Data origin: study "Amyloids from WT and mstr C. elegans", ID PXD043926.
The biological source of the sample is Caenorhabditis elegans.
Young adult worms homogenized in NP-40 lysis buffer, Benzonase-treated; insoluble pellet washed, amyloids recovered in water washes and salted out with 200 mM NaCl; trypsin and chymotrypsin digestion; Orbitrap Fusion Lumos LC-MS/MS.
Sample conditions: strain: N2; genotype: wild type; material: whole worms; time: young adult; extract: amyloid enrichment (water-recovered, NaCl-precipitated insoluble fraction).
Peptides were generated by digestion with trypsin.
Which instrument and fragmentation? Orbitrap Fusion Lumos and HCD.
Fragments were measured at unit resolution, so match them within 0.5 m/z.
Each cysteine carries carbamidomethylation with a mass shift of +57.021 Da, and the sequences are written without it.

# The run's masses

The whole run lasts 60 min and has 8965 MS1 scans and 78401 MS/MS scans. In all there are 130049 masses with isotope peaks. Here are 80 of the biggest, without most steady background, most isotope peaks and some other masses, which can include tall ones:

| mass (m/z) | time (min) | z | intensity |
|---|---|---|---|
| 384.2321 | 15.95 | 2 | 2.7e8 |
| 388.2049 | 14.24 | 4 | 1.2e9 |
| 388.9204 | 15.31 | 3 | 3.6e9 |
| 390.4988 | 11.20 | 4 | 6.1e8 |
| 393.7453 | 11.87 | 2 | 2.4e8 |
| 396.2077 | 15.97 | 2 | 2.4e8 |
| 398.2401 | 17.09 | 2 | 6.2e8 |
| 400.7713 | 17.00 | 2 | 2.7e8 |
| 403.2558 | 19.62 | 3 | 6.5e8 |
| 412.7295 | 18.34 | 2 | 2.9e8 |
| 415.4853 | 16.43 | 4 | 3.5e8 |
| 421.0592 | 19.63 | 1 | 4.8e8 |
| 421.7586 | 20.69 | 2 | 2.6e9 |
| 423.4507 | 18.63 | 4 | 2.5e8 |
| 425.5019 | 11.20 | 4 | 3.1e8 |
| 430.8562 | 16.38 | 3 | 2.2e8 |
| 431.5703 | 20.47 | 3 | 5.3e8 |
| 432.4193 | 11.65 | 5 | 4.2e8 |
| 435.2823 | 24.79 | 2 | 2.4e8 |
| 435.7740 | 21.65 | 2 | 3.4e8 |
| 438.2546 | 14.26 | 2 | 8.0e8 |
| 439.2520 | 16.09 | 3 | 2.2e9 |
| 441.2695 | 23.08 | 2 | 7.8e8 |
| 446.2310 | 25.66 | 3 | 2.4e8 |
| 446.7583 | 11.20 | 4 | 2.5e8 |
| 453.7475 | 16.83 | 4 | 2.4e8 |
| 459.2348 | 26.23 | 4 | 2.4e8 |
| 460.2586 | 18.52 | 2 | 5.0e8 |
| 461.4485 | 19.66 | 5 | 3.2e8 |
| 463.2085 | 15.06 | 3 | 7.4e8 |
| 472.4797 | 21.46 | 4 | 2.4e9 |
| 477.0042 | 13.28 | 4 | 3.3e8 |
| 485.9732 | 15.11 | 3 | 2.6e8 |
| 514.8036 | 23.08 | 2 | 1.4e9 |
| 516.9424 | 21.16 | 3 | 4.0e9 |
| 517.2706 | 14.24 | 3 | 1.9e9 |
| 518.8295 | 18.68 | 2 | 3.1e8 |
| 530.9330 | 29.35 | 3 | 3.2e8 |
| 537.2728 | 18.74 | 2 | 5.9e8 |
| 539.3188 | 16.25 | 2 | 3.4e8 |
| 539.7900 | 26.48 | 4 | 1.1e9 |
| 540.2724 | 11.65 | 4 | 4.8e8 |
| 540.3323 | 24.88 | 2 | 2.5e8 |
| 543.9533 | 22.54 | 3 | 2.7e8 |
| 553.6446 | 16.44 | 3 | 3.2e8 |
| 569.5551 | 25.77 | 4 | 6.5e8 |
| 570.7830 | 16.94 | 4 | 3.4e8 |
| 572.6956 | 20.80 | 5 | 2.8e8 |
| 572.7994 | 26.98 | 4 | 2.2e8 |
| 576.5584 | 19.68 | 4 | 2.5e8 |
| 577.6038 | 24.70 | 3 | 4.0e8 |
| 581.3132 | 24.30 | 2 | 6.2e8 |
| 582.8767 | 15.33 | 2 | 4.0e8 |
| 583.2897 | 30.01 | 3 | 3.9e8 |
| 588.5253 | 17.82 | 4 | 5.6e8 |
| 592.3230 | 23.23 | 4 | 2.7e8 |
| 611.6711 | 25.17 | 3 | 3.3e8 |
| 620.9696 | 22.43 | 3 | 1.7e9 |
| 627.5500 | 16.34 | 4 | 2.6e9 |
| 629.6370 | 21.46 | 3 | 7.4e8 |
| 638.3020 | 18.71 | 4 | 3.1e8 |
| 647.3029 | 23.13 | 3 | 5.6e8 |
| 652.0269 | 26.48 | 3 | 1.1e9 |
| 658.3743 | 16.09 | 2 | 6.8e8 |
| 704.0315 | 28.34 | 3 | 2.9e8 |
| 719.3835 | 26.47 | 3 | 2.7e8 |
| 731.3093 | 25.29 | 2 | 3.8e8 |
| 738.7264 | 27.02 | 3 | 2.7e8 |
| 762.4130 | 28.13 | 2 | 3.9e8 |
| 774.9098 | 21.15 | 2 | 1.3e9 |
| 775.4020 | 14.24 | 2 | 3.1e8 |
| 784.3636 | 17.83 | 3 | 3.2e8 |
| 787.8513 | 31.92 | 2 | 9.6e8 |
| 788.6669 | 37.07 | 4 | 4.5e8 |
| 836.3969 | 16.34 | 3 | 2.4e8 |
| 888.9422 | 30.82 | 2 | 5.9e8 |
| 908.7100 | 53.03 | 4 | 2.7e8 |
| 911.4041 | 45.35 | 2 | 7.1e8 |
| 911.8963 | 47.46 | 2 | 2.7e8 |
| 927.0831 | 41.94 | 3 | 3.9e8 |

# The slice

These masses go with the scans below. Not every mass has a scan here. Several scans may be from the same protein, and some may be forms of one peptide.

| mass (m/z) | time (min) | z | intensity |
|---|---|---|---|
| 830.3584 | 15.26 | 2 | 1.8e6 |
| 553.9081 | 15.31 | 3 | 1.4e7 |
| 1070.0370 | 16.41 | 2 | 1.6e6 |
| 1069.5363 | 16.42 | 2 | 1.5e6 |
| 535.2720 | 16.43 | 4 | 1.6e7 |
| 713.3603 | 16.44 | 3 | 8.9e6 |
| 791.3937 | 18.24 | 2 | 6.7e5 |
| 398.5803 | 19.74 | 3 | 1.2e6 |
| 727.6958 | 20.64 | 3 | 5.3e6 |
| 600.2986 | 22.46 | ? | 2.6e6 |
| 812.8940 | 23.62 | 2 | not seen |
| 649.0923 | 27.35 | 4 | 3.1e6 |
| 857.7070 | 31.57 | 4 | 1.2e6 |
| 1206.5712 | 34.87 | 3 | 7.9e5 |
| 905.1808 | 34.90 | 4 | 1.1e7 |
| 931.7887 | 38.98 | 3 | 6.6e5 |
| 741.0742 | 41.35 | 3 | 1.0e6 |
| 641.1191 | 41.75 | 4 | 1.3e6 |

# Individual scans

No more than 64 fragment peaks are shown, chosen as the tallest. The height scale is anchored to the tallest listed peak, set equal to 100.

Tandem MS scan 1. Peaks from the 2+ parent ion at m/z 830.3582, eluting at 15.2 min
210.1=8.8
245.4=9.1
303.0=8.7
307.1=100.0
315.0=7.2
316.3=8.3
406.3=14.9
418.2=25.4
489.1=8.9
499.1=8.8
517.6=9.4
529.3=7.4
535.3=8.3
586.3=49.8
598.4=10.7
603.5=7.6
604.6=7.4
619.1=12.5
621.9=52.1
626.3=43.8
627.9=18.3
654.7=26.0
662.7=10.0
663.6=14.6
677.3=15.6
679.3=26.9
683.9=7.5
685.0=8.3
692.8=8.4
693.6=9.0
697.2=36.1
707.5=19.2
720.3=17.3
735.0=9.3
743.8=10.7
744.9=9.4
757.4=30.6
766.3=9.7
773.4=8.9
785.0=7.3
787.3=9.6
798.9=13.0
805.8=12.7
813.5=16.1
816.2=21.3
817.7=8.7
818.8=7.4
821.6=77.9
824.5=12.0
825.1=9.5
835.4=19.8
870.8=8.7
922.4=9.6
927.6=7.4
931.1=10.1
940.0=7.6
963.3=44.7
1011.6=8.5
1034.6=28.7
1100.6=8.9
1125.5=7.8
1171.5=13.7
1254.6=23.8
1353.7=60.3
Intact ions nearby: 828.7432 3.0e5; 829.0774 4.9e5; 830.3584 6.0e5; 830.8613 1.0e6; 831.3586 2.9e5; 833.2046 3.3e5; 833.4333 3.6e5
Putative IDs: {"[Acetyl]-MEDAHAKDANEVCK": "secure, 99%"}
Ion assignments: 307.1 y(2), 821.6 prec-H2O²⁺, 1353.7 b(12), 621.9 y(11)²⁺, 586.3 y(10)²⁺, 963.3 y(8), 626.3 b(5), 697.2 b(6), 757.4 b(13)²⁺, 1034.6 y(9), 679.3 b(6)-H2O or y(12)²⁺, 418.2 b(3), 1254.6 b(11), 835.4 y(7), 627.9 b(11)²⁺, 720.3 y(6), 406.3 y(3), 1171.5 y(10), 598.4 a(5), 743.8 y(13)²⁺, 922.4 b(8)-H2O, 489.1 b(4), 303.0 b(2), 1011.6 b(9), 535.3 y(4), 1125.5 b(10)

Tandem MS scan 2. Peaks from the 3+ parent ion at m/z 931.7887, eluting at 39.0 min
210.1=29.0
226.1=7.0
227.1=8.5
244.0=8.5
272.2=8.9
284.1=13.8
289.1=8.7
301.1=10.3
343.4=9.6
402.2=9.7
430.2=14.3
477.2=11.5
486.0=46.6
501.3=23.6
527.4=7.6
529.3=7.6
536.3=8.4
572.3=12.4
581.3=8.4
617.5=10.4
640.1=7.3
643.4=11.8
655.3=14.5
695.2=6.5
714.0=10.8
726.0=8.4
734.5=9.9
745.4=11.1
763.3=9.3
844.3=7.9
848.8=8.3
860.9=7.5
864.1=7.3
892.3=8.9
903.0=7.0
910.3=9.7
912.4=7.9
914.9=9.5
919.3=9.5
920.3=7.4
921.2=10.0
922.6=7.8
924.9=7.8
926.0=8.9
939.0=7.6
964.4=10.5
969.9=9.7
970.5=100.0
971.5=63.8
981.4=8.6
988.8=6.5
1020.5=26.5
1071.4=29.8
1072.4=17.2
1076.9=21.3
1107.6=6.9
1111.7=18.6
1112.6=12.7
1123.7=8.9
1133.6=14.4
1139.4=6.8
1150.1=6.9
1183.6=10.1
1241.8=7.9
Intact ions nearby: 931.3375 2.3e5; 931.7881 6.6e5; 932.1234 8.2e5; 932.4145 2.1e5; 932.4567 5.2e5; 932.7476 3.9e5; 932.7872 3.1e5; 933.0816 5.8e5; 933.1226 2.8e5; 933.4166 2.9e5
Putative IDs: {"DANEVCKFFGTGPEGLTPQQVETLR": "secure, 99%"}
Ion assignments: 970.5 y(8), 971.5 y(8)+i, 486.0 y(8)²⁺, 1071.4 y(9), 1072.4 y(9)+i, 1133.6 y(20)²⁺, 430.2 b(4), 284.1 b(3)-NH3, 745.4 y(6), 964.4 b(8), 301.1 b(3), 734.5 y(13)²⁺, 402.2 a(4), 763.3 y(14)²⁺, 926.0 prec-H2O³⁺, 536.3 y(9)²⁺, 1241.8 y(11), 912.4 b(17)²⁺, 529.3 b(5)

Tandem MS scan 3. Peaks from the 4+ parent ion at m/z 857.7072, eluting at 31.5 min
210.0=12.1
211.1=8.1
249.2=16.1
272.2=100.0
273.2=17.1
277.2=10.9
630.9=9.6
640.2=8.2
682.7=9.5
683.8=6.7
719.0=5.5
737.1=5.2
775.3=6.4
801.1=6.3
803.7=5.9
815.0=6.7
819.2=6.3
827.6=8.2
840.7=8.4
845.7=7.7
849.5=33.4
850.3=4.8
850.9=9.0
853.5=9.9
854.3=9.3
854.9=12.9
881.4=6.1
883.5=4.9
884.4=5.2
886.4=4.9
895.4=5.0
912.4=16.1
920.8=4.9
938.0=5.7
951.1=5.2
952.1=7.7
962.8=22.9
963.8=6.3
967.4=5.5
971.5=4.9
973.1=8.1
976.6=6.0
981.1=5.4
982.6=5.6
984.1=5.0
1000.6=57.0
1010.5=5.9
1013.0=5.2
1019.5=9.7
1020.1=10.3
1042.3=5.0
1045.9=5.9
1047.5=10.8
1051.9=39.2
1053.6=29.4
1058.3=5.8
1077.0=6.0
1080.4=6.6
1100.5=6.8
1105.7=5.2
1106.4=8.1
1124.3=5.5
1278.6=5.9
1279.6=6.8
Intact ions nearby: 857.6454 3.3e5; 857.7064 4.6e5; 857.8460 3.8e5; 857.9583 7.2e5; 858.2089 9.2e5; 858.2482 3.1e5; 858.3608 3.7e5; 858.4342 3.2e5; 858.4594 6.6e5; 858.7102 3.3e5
Putative IDs: {"IYSTTIRIDQSILTGESVSVIKHTDSVPDPR": "probable, 95%"}
Ion assignments: 272.2 y(2), 962.8 y(18)²⁺, 912.4 y(17)²⁺, 249.2 a(2), 277.2 b(2), 853.5 prec-H2O⁴⁺, 1019.5 y(19)²⁺, 682.7 y(12)²⁺, 640.2 b(11)²⁺, 827.6 y(23)³⁺, 819.2 y(15)²⁺, 1278.6 b(11), 803.7 b(14)²⁺, 886.4 y(8), 883.5 y(16)²⁺

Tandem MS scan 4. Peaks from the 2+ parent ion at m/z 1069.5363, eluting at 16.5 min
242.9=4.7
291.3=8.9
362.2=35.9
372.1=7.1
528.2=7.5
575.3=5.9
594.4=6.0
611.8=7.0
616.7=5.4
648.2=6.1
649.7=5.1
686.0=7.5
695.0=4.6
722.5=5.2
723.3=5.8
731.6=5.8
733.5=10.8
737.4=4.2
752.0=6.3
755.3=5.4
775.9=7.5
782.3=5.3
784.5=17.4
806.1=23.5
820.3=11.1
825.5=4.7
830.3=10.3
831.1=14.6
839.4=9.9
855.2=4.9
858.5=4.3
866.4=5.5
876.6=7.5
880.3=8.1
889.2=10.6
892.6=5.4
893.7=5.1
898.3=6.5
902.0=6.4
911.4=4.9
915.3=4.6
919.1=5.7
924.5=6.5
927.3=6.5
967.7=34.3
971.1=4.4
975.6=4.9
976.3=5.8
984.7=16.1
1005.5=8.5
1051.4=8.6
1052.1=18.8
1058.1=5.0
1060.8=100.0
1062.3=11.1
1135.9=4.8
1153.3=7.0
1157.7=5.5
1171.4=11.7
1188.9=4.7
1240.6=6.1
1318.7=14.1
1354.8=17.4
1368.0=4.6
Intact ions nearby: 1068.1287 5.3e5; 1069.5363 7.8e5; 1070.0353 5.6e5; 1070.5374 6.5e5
Putative IDs: {"AVNQDKKNCLFSGTNVASGK": "secure, 99%"}
Ion assignments: 1060.8 prec-H2O²⁺, 362.2 y(4), 967.7 y(10), 806.1 y(15)²⁺, 1354.8 y(13), 784.5 b(7), 984.7 y(18)²⁺, 1318.7 b(11), 1171.4 b(10), 820.3 y(9), 733.5 y(8), 889.2 b(16)²⁺, 839.4 b(15)²⁺, 291.3 y(3), 880.3 b(8)-H2O or b(16)-H2O²⁺, 528.2 b(5), 1240.6 y(12), 575.3 y(6)

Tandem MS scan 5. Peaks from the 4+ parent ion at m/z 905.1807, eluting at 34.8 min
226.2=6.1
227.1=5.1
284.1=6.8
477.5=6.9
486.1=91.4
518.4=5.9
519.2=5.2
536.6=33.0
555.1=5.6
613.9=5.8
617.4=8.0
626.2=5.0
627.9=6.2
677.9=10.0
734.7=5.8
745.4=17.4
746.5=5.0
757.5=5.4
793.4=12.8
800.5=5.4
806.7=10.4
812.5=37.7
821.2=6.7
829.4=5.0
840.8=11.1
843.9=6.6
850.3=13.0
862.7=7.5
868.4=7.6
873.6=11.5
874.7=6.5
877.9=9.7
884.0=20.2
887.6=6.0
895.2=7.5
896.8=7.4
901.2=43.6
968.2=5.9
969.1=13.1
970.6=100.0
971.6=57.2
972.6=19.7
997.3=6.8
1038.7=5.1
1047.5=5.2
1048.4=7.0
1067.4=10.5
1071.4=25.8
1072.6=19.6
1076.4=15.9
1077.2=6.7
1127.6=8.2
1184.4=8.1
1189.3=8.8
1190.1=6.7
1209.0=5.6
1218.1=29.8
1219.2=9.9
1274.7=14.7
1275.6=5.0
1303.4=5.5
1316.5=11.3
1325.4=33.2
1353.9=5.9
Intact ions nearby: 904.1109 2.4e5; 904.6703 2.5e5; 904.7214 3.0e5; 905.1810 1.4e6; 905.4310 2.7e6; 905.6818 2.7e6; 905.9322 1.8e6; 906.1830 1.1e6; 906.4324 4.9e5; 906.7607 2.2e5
Against scan 1, this peptide measures about 1957.99 Da heavier. The peaks in common include that scan's b(5), b(11)²⁺ and b(13)²⁺.
Putative IDs: {"[Acetyl]-MEDAHAKDANEVCKFFGTGPEGLTPQQVETLR": "secure, 98%"}
Ion assignments: 970.6 y(8), 486.1 y(8)²⁺, 971.6 y(8)+i, 536.6 y(9)²⁺, 1071.4 y(9), 1072.6 y(9)+i, 745.4 y(6), 1076.4 b(19)²⁺, 793.4 b(21)³⁺, 873.6 y(7), 1189.3 b(21)²⁺, 1184.4 y(10), 617.4 y(5), 895.2 b(15)²⁺, 874.7 y(7)+i, 627.9 b(11)²⁺, 518.4 y(4), 757.5 b(13)²⁺, 1047.5 b(18)²⁺, 746.5 y(6)+i, 626.2 b(5)

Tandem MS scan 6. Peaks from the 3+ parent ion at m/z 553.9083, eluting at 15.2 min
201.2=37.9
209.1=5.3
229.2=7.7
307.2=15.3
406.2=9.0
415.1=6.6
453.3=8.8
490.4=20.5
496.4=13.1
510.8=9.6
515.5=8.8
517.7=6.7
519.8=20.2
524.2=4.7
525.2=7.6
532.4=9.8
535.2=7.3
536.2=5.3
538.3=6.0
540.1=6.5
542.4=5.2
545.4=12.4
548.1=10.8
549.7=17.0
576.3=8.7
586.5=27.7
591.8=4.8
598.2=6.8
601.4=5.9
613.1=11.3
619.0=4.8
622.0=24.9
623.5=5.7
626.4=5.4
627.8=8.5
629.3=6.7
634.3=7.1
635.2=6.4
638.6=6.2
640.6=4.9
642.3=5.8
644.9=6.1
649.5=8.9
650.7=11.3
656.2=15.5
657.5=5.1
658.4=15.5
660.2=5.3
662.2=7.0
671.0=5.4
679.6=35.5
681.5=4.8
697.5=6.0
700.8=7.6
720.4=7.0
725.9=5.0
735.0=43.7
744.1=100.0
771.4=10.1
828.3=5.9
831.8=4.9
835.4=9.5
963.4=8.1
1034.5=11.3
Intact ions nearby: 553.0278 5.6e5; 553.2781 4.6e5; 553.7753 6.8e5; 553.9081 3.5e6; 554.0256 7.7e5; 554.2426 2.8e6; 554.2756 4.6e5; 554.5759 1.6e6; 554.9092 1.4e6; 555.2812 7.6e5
The same neutral mass as scan 1, at another charge and at about the same time. The peaks in common include that scan's y(4), y(6), y(7), y(8), y(9), y(10)²⁺, y(11)²⁺ and y(13)²⁺.
Putative IDs: {"[Acetyl]-MEDAHAKDANEVCK": "secure, 99%"}
Ion assignments: 744.1 y(13)²⁺, 735.0 y(13)-H2O²⁺, 679.6 y(12)²⁺, 586.5 y(10)²⁺, 622.0 y(11)²⁺, 307.2 y(2), 496.4 y(13)³⁺, 1034.5 y(9), 548.1 prec-H2O³⁺, 835.4 y(7), 406.2 y(3), 453.3 y(12)³⁺, 627.8 b(11)²⁺, 963.4 y(8), 535.2 y(4), 720.4 y(6), 517.7 y(9)²⁺

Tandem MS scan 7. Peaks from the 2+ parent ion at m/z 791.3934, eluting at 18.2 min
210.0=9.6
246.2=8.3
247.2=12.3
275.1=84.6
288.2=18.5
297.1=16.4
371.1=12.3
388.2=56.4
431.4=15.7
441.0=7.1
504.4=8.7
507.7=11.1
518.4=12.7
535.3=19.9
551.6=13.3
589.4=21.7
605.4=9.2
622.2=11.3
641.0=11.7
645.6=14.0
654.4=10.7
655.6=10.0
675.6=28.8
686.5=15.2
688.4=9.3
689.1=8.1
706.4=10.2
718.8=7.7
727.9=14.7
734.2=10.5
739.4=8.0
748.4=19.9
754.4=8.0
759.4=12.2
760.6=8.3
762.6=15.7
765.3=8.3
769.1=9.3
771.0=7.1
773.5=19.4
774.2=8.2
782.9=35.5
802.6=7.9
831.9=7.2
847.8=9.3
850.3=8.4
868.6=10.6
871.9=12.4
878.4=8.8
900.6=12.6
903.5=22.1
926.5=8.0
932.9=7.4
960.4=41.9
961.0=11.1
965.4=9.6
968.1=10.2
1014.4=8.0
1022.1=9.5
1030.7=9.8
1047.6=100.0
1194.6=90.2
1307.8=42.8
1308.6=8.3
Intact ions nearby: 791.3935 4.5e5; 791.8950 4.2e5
Putative IDs: {"NCLFSGTNVASGKAR": "secure, 99%"}
Ion assignments: 1047.6 y(11), 1194.6 y(12), 275.1 b(2), 388.2 b(3), 1307.8 y(13), 903.5 y(9), 589.4 y(6), 535.3 b(4), 431.4 y(4), 518.4 y(5), 247.2 a(2), 371.1 b(3)-NH3, 654.4 y(13)²⁺, 965.4 a(9), 688.4 y(7), 605.4 b(5)-NH3, 1308.6 y(13)+i, 246.2 y(2), 802.6 y(8)

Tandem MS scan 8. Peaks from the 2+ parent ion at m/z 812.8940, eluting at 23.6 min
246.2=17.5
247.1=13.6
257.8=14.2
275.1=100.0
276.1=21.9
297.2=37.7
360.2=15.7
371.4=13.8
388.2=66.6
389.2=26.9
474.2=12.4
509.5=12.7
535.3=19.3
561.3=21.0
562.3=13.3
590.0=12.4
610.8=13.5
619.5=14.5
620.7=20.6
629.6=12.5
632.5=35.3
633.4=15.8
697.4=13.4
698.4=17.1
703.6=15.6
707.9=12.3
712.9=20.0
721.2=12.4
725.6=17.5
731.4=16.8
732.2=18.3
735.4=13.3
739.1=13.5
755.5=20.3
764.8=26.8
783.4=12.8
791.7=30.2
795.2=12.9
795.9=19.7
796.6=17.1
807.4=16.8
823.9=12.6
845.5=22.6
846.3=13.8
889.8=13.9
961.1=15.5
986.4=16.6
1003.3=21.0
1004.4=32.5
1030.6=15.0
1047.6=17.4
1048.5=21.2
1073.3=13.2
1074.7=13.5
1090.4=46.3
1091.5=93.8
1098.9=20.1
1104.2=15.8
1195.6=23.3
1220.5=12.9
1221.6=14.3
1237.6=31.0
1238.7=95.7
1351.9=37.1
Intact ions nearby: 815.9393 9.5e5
Relative to scan 7, the neutral mass is about 43.00 Da heavier. Shared peaks include that scan's b(2), b(3), b(4) and y(2). Shifted by that mass: scan 7's y(5) to 561.3, y(6) to 632.5, y(7) to 731.4, y(8) to 845.5, y(11) to 1090.4.
Putative IDs: {"NCLFSGTNVASGK[Carbamyl]AR": "favoured, 70%"}
Ion assignments: 275.1 b(2), 388.2 b(3), 1090.4 y(11), 632.5 y(6), 1237.6 y(12), 845.5 y(8), 561.3 y(5), 535.3 b(4), 246.2 y(2), 731.4 y(7), 633.4 y(6)+i, 360.2 a(3), 619.5 y(12)²⁺, 846.3 y(8)+i, 474.2 y(4) or y(9)²⁺

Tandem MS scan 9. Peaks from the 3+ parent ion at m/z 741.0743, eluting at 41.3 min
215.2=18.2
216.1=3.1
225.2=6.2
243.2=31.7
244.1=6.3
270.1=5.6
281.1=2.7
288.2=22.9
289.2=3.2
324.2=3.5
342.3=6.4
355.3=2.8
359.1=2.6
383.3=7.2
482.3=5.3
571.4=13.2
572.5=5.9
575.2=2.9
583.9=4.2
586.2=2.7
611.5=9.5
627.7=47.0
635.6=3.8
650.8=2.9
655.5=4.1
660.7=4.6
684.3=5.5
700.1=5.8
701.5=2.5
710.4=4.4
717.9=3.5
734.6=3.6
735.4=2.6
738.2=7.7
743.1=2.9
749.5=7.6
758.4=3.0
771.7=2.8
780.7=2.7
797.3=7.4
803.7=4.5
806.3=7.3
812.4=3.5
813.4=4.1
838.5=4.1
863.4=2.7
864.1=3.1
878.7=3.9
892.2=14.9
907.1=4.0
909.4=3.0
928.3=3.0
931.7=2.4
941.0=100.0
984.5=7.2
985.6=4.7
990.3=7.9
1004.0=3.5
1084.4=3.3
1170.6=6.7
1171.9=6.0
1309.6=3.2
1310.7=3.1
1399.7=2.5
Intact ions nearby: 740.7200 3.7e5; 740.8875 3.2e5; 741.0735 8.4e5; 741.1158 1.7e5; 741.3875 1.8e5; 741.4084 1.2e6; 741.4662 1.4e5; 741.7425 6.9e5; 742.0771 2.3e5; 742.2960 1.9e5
Putative IDs: {"ELVPGDLVEVSVGDKIPADLR": "secure, 99%"}
Ion assignments: 941.0 y(18)²⁺, 627.7 y(18)³⁺, 243.2 b(2), 288.2 y(2), 215.2 a(2), 892.2 y(17)²⁺, 571.4 y(5), 611.5 b(6), 990.3 y(19)²⁺, 749.5 y(14)²⁺, 984.5 y(9), 1170.6 y(11), 342.3 b(3), 225.2 b(2)-H2O, 572.5 y(5)+i, 700.1 y(13)²⁺, 684.3 y(6), 985.6 y(9)+i, 635.6 y(12)²⁺, 812.4 y(7), 324.2 b(3)-H2O

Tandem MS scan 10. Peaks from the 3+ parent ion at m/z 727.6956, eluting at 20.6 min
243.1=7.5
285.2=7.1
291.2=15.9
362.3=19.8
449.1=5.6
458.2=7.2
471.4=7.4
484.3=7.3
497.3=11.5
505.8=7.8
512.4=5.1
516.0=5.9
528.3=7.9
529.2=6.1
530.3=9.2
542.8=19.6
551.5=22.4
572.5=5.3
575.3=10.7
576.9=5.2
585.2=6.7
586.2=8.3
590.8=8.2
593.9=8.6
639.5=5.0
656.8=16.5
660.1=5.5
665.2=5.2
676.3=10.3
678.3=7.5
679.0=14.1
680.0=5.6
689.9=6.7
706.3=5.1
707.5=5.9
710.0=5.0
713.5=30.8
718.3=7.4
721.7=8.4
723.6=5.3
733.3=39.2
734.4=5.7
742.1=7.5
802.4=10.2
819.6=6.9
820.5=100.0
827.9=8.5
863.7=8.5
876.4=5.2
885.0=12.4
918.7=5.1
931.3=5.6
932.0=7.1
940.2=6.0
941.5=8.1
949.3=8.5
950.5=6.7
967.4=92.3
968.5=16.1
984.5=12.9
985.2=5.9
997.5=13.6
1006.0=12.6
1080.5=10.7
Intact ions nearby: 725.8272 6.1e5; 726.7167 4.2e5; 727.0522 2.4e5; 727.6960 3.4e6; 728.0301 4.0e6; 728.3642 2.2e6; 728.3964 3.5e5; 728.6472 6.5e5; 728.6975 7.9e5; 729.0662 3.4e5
Against scan 4, this peptide measures about 43.01 Da heavier. Shared peaks include that scan's b(5), y(3), y(4), y(6), y(8), y(9) and y(10). Moved by the same mass, divided by the ion's charge: that scan's y(15)²⁺ to 827.9, y(18)²⁺ to 1006.0.
Putative IDs: {"AVNQDKK[Carbamyl]NCLFSGTNVASGK": "uncertain, 50%", "AVNQDK[Carbamyl]KNCLFSGTNVASGK": "outside chance, 35%"}
The doubt is over which residue is modified.
Ion assignments for the leading candidate: 820.5 y(9), 967.4 y(10), 733.3 y(8), 551.5 b(9)²⁺, 362.3 y(4), 968.5 y(10)+i, 291.2 y(3), 1006.0 y(18)²⁺, 885.0 y(16)²⁺, 575.3 y(6), 1080.5 y(11), 676.3 y(7), 802.4 y(9)-H2O, 827.9 y(15)²⁺, 949.3 y(17)²⁺, 721.7 prec-H2O³⁺, 941.5 b(8), 528.3 b(5), 471.4 b(8)²⁺, 484.3 y(10)²⁺, 285.2 b(3), 734.4 y(8)+i

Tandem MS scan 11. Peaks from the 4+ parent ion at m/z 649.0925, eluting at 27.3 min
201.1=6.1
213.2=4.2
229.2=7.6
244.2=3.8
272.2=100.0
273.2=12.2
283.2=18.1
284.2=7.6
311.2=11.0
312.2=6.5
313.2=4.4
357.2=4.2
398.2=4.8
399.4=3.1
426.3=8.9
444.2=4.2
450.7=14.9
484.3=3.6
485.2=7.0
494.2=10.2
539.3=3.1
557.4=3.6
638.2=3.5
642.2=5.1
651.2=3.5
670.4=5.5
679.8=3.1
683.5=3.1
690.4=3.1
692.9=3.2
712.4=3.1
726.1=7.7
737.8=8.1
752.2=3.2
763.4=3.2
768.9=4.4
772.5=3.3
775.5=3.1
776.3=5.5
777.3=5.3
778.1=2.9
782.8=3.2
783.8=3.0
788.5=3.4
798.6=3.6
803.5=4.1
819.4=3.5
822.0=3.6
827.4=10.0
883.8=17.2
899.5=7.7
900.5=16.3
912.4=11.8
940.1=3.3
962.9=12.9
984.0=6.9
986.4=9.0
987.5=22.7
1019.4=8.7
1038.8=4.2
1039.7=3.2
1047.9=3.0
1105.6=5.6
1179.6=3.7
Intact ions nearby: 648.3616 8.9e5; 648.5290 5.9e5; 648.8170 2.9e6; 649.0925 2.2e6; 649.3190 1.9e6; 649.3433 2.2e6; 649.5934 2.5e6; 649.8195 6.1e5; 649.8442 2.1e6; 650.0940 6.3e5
Against scan 3, the neutral mass is about 834.46 Da lighter. Recurring here: that scan's y(2), y(16)²⁺, y(17)²⁺, y(19)²⁺ and y(23)³⁺. Shifted by that mass: scan 3's b(11) to 444.2 (b(4) here).
Putative IDs: {"IDQSILTGESVSVIKHTDSVPDPR": "secure, 99%"}
Ion assignments: 272.2 y(2), 883.8 y(16)²⁺, 962.9 y(18)²⁺ or b(18)²⁺, 912.4 y(17)²⁺, 827.4 y(23)³⁺, 426.3 b(4)-H2O, 1019.4 y(19)²⁺, 726.1 y(13)²⁺, 229.2 b(2), 201.1 a(2), 444.2 b(4), 357.2 b(3), 484.3 y(4), 557.4 b(5), 775.5 y(14)²⁺, 539.3 b(5)-H2O

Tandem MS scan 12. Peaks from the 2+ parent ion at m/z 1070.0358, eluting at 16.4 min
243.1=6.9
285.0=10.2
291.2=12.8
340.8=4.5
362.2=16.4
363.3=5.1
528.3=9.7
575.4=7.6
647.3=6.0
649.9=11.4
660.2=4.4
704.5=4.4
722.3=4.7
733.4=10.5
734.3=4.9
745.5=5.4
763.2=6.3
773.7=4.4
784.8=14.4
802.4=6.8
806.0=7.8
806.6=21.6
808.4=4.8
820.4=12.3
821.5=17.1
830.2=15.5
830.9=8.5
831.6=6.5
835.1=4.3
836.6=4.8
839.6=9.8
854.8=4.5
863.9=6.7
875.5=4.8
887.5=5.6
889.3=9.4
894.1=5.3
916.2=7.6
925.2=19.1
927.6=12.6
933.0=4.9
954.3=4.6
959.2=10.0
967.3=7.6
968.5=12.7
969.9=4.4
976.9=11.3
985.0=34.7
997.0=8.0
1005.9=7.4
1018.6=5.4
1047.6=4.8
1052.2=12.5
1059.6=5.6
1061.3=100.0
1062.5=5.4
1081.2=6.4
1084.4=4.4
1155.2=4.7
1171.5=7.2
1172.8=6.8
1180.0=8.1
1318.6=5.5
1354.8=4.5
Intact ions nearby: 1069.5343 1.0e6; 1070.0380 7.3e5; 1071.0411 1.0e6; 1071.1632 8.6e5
Putative IDs: {"AVNQDKKNCLFSGTNVASGK isolated at M+1": "uncertain, 50%", "AVNQDKKN[Deamidated]CLFSGTNVASGK": "outside chance, 35%", "AVN[Deamidated]QDKKNCLFSGTNVASGK": "outside chance, 5%"}
The extra dalton could be deamidation or an isotope peak.
Ion assignments for the leading candidate: 362.2 y(4), 291.2 y(3), 927.6 y(17)²⁺, 820.4 y(9), 733.4 y(8), 285.0 b(3), 839.6 b(15)²⁺, 528.3 b(5), 806.0 y(15)²⁺, 575.4 y(6), 1171.5 b(10), 802.4 y(9)-H2O, 1318.6 b(11), 363.3 y(4)+i, 734.3 y(8)+i, 1354.8 y(13)

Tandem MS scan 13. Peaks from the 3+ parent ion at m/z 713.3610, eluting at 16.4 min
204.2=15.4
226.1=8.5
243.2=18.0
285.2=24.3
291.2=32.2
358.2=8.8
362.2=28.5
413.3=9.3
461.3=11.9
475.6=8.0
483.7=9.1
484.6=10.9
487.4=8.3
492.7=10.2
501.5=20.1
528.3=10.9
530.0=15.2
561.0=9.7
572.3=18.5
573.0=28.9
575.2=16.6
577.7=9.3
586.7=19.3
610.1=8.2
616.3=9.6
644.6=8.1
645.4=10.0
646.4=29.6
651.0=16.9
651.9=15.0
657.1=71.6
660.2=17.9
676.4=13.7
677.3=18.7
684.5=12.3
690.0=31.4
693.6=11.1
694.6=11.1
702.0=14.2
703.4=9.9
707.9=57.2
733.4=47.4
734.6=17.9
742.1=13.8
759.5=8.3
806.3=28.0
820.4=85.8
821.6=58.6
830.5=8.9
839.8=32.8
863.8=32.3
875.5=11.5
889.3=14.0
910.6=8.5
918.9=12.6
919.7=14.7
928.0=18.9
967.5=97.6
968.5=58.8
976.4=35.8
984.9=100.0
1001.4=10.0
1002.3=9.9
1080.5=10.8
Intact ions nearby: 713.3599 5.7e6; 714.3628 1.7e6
The same neutral mass as scan 4, at another charge and at about the same time. Recurring here: that scan's b(5), b(15)²⁺, y(3), y(4), y(8), y(9), y(10) and y(18)²⁺.
Putative IDs: {"AVNQDKKNCLFSGTNVASGK": "secure, 99%"}
Ion assignments: 984.9 y(18)²⁺, 967.5 y(10), 820.4 y(9), 657.1 y(18)³⁺, 968.5 y(10)+i, 821.6 y(9)+i, 733.4 y(8), 839.8 b(15)²⁺, 863.8 y(16)²⁺, 291.2 y(3), 690.0 y(19)³⁺, 362.2 y(4), 285.2 b(3), 660.2 b(11)²⁺, 734.6 y(8)+i, 204.2 y(2), 530.0 b(9)²⁺, 742.1 y(14)²⁺, 676.4 y(7), 461.3 y(5), 528.3 b(5), 1080.5 y(11), 703.4 b(12)²⁺, 413.3 b(4), 830.5 b(15)-H2O²⁺

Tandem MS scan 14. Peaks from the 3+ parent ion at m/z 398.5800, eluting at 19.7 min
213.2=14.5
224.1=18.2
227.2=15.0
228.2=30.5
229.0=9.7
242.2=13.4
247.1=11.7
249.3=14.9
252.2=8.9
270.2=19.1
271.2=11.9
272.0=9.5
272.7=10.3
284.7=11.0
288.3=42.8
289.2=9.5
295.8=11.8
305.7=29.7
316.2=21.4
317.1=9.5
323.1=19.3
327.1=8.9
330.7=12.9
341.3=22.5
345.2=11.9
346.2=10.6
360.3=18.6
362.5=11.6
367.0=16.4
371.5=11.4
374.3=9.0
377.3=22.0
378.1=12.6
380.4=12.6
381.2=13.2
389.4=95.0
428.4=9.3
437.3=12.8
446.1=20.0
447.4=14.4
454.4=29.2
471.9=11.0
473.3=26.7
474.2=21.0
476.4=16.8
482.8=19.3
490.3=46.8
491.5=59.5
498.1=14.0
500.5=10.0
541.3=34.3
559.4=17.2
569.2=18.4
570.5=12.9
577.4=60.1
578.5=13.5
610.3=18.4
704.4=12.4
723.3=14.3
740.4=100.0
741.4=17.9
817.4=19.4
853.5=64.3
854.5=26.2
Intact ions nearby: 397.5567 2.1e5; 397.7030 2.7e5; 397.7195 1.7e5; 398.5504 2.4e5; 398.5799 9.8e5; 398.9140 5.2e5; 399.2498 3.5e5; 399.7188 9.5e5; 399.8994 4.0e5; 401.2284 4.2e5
Putative IDs: {"LVKIYSTTIR": "secure, 99%"}
Ion assignments: 740.4 y(6), 389.4 y(3), 853.5 y(7), 577.4 y(5), 491.5 y(8)²⁺, 490.3 y(4), 288.3 y(2), 541.3 y(9)²⁺, 454.4 b(4), 854.5 y(7)+i, 341.3 b(3), 741.4 y(6)+i, 213.2 b(2), 578.5 y(5)+i, 704.4 b(6)

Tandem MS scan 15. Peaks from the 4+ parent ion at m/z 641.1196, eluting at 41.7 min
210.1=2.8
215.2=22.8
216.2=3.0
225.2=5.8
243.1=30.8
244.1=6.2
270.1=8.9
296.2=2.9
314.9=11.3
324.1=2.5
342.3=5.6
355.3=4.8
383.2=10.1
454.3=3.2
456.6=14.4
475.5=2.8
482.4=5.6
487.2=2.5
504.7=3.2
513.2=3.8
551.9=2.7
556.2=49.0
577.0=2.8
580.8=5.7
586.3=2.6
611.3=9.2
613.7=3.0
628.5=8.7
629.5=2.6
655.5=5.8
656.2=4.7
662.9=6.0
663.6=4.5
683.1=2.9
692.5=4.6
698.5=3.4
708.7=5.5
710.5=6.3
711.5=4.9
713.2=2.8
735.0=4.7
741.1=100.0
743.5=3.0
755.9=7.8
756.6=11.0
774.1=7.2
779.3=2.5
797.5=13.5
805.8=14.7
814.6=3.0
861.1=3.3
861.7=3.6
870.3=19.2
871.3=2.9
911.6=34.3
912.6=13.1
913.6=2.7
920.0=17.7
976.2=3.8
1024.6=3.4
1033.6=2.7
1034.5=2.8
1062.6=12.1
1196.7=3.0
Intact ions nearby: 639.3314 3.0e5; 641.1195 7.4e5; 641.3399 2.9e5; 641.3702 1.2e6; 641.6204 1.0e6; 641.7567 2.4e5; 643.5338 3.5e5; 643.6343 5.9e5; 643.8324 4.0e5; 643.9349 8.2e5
Compared with scan 9, the neutral mass is about 340.25 Da heavier. Recurring here: that scan's b(2) and b(6). Moved by the same mass, divided by the ion's charge: scan 9's y(2) to 628.5 (y(5) here), y(5) to 911.6 (y(8) here), y(13)²⁺ to 870.3 (y(16)²⁺ here), y(14)²⁺ to 920.0 (y(17)²⁺ here), y(17)²⁺ to 1062.6 (y(20)²⁺ here).
Putative IDs: {"ELVPGDLVEVSVGDKIPADLRLVK": "secure, 99%"}
Ion assignments: 741.1 y(21)³⁺, 911.6 y(8), 243.1 b(2), 215.2 a(2), 870.3 y(16)²⁺, 920.0 y(17)²⁺, 456.6 y(8)²⁺, 797.5 y(7)-NH3, 912.6 y(8)+i, 1062.6 y(20)²⁺, 314.9 y(5)²⁺, 611.3 b(6), 628.5 y(5), 662.9 y(12)²⁺, 225.2 b(2)-H2O, 976.2 y(18)²⁺, 743.5 y(6), 814.6 y(7), 629.5 y(5)+i

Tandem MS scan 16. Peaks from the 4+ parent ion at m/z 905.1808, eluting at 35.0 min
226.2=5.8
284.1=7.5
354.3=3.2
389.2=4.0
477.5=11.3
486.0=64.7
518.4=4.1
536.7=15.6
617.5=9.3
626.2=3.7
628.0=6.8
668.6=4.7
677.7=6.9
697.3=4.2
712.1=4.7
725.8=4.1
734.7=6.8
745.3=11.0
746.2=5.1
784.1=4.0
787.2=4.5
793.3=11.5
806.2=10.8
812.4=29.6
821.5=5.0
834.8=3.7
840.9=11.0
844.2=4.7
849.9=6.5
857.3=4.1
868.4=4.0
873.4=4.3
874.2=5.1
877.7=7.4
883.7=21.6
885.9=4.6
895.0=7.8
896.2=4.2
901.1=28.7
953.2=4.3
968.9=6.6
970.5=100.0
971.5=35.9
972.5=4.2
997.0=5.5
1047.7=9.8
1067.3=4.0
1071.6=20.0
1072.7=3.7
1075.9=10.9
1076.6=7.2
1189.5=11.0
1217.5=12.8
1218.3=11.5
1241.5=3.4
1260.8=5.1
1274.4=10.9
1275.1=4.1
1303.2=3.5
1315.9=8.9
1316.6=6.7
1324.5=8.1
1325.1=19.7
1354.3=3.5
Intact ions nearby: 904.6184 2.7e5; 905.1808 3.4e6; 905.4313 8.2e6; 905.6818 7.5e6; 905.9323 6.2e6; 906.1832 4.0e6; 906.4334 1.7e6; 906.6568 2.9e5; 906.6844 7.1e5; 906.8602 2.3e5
The same precursor as scan 5 and at about the same time. The peaks in common include scan 5's y(4), y(5), y(6), y(7), y(8), y(8)²⁺, y(9) and y(9)²⁺.
Putative IDs: {"[Acetyl]-MEDAHAKDANEVCKFFGTGPEGLTPQQVETLR": "secure, 98%"}
Ion assignments: 970.5 y(8), 486.0 y(8)²⁺, 971.5 y(8)+i, 812.4 b(22)³⁺ or b(14)-H2O²⁺, 901.1 prec-H2O⁴⁺, 883.7 b(24)³⁺, 1071.6 y(9), 536.7 y(9)²⁺, 1217.5 b(22)²⁺, 793.3 b(21)³⁺, 1189.5 b(21)²⁺, 745.3 y(6), 1075.9 b(19)²⁺, 1274.4 b(23)²⁺, 1047.7 b(18)²⁺, 617.5 y(5), 1315.9 b(24)-H2O²⁺, 1324.5 b(24)²⁺, 895.0 b(15)²⁺, 997.0 b(17)²⁺, 746.2 y(6)+i, 821.5 b(14)²⁺, 873.4 y(7), 697.3 b(6), 518.4 y(4), 389.2 y(3), 626.2 b(5), 1072.7 y(9)+i

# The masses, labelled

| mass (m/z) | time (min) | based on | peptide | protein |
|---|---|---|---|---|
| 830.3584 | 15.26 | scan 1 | [Acetyl]-MEDAHAKDANEVCK | sca-1 |
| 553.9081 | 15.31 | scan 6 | [Acetyl]-MEDAHAKDANEVCK | sca-1 |
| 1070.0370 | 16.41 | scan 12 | AVNQDKKNCLFSGTNVASGK isolated at M+1 (uncertain) | sca-1 |
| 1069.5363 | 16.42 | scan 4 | AVNQDKKNCLFSGTNVASGK | sca-1 |
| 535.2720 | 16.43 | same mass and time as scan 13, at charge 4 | AVNQDKKNCLFSGTNVASGK | sca-1 |
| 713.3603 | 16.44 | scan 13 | AVNQDKKNCLFSGTNVASGK | sca-1 |
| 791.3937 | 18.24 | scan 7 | NCLFSGTNVASGKAR | sca-1 |
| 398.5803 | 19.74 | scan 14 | LVKIYSTTIR | sca-1 |
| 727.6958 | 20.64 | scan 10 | AVNQDKK[Carbamyl]NCLFSGTNVASGK (site uncertain) | sca-1 |
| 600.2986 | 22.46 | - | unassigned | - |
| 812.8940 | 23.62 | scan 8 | NCLFSGTNVASGK[Carbamyl]AR (uncertain) | sca-1, if the peptide is right |
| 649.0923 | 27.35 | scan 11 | IDQSILTGESVSVIKHTDSVPDPR | sca-1 |
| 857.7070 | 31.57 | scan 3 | IYSTTIRIDQSILTGESVSVIKHTDSVPDPR | sca-1 |
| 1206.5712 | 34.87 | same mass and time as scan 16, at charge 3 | [Acetyl]-MEDAHAKDANEVCKFFGTGPEGLTPQQVETLR | sca-1 |
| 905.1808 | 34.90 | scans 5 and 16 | [Acetyl]-MEDAHAKDANEVCKFFGTGPEGLTPQQVETLR | sca-1 |
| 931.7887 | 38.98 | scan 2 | DANEVCKFFGTGPEGLTPQQVETLR | sca-1 |
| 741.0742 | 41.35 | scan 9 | ELVPGDLVEVSVGDKIPADLR | sca-1 |
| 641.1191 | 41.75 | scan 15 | ELVPGDLVEVSVGDKIPADLRLVK | sca-1 |

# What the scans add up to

- Scans 1, 2, 3, 4, 5, 6, 7, 9, 10, 11, 12, 13, 14, 15 and 16: 10 peptides of Calcium-transporting ATPase (sca-1, G5EEK8). These scans cover residues 1-32 and 146-222 of its 1059 residues. Scan 8 may belong here too.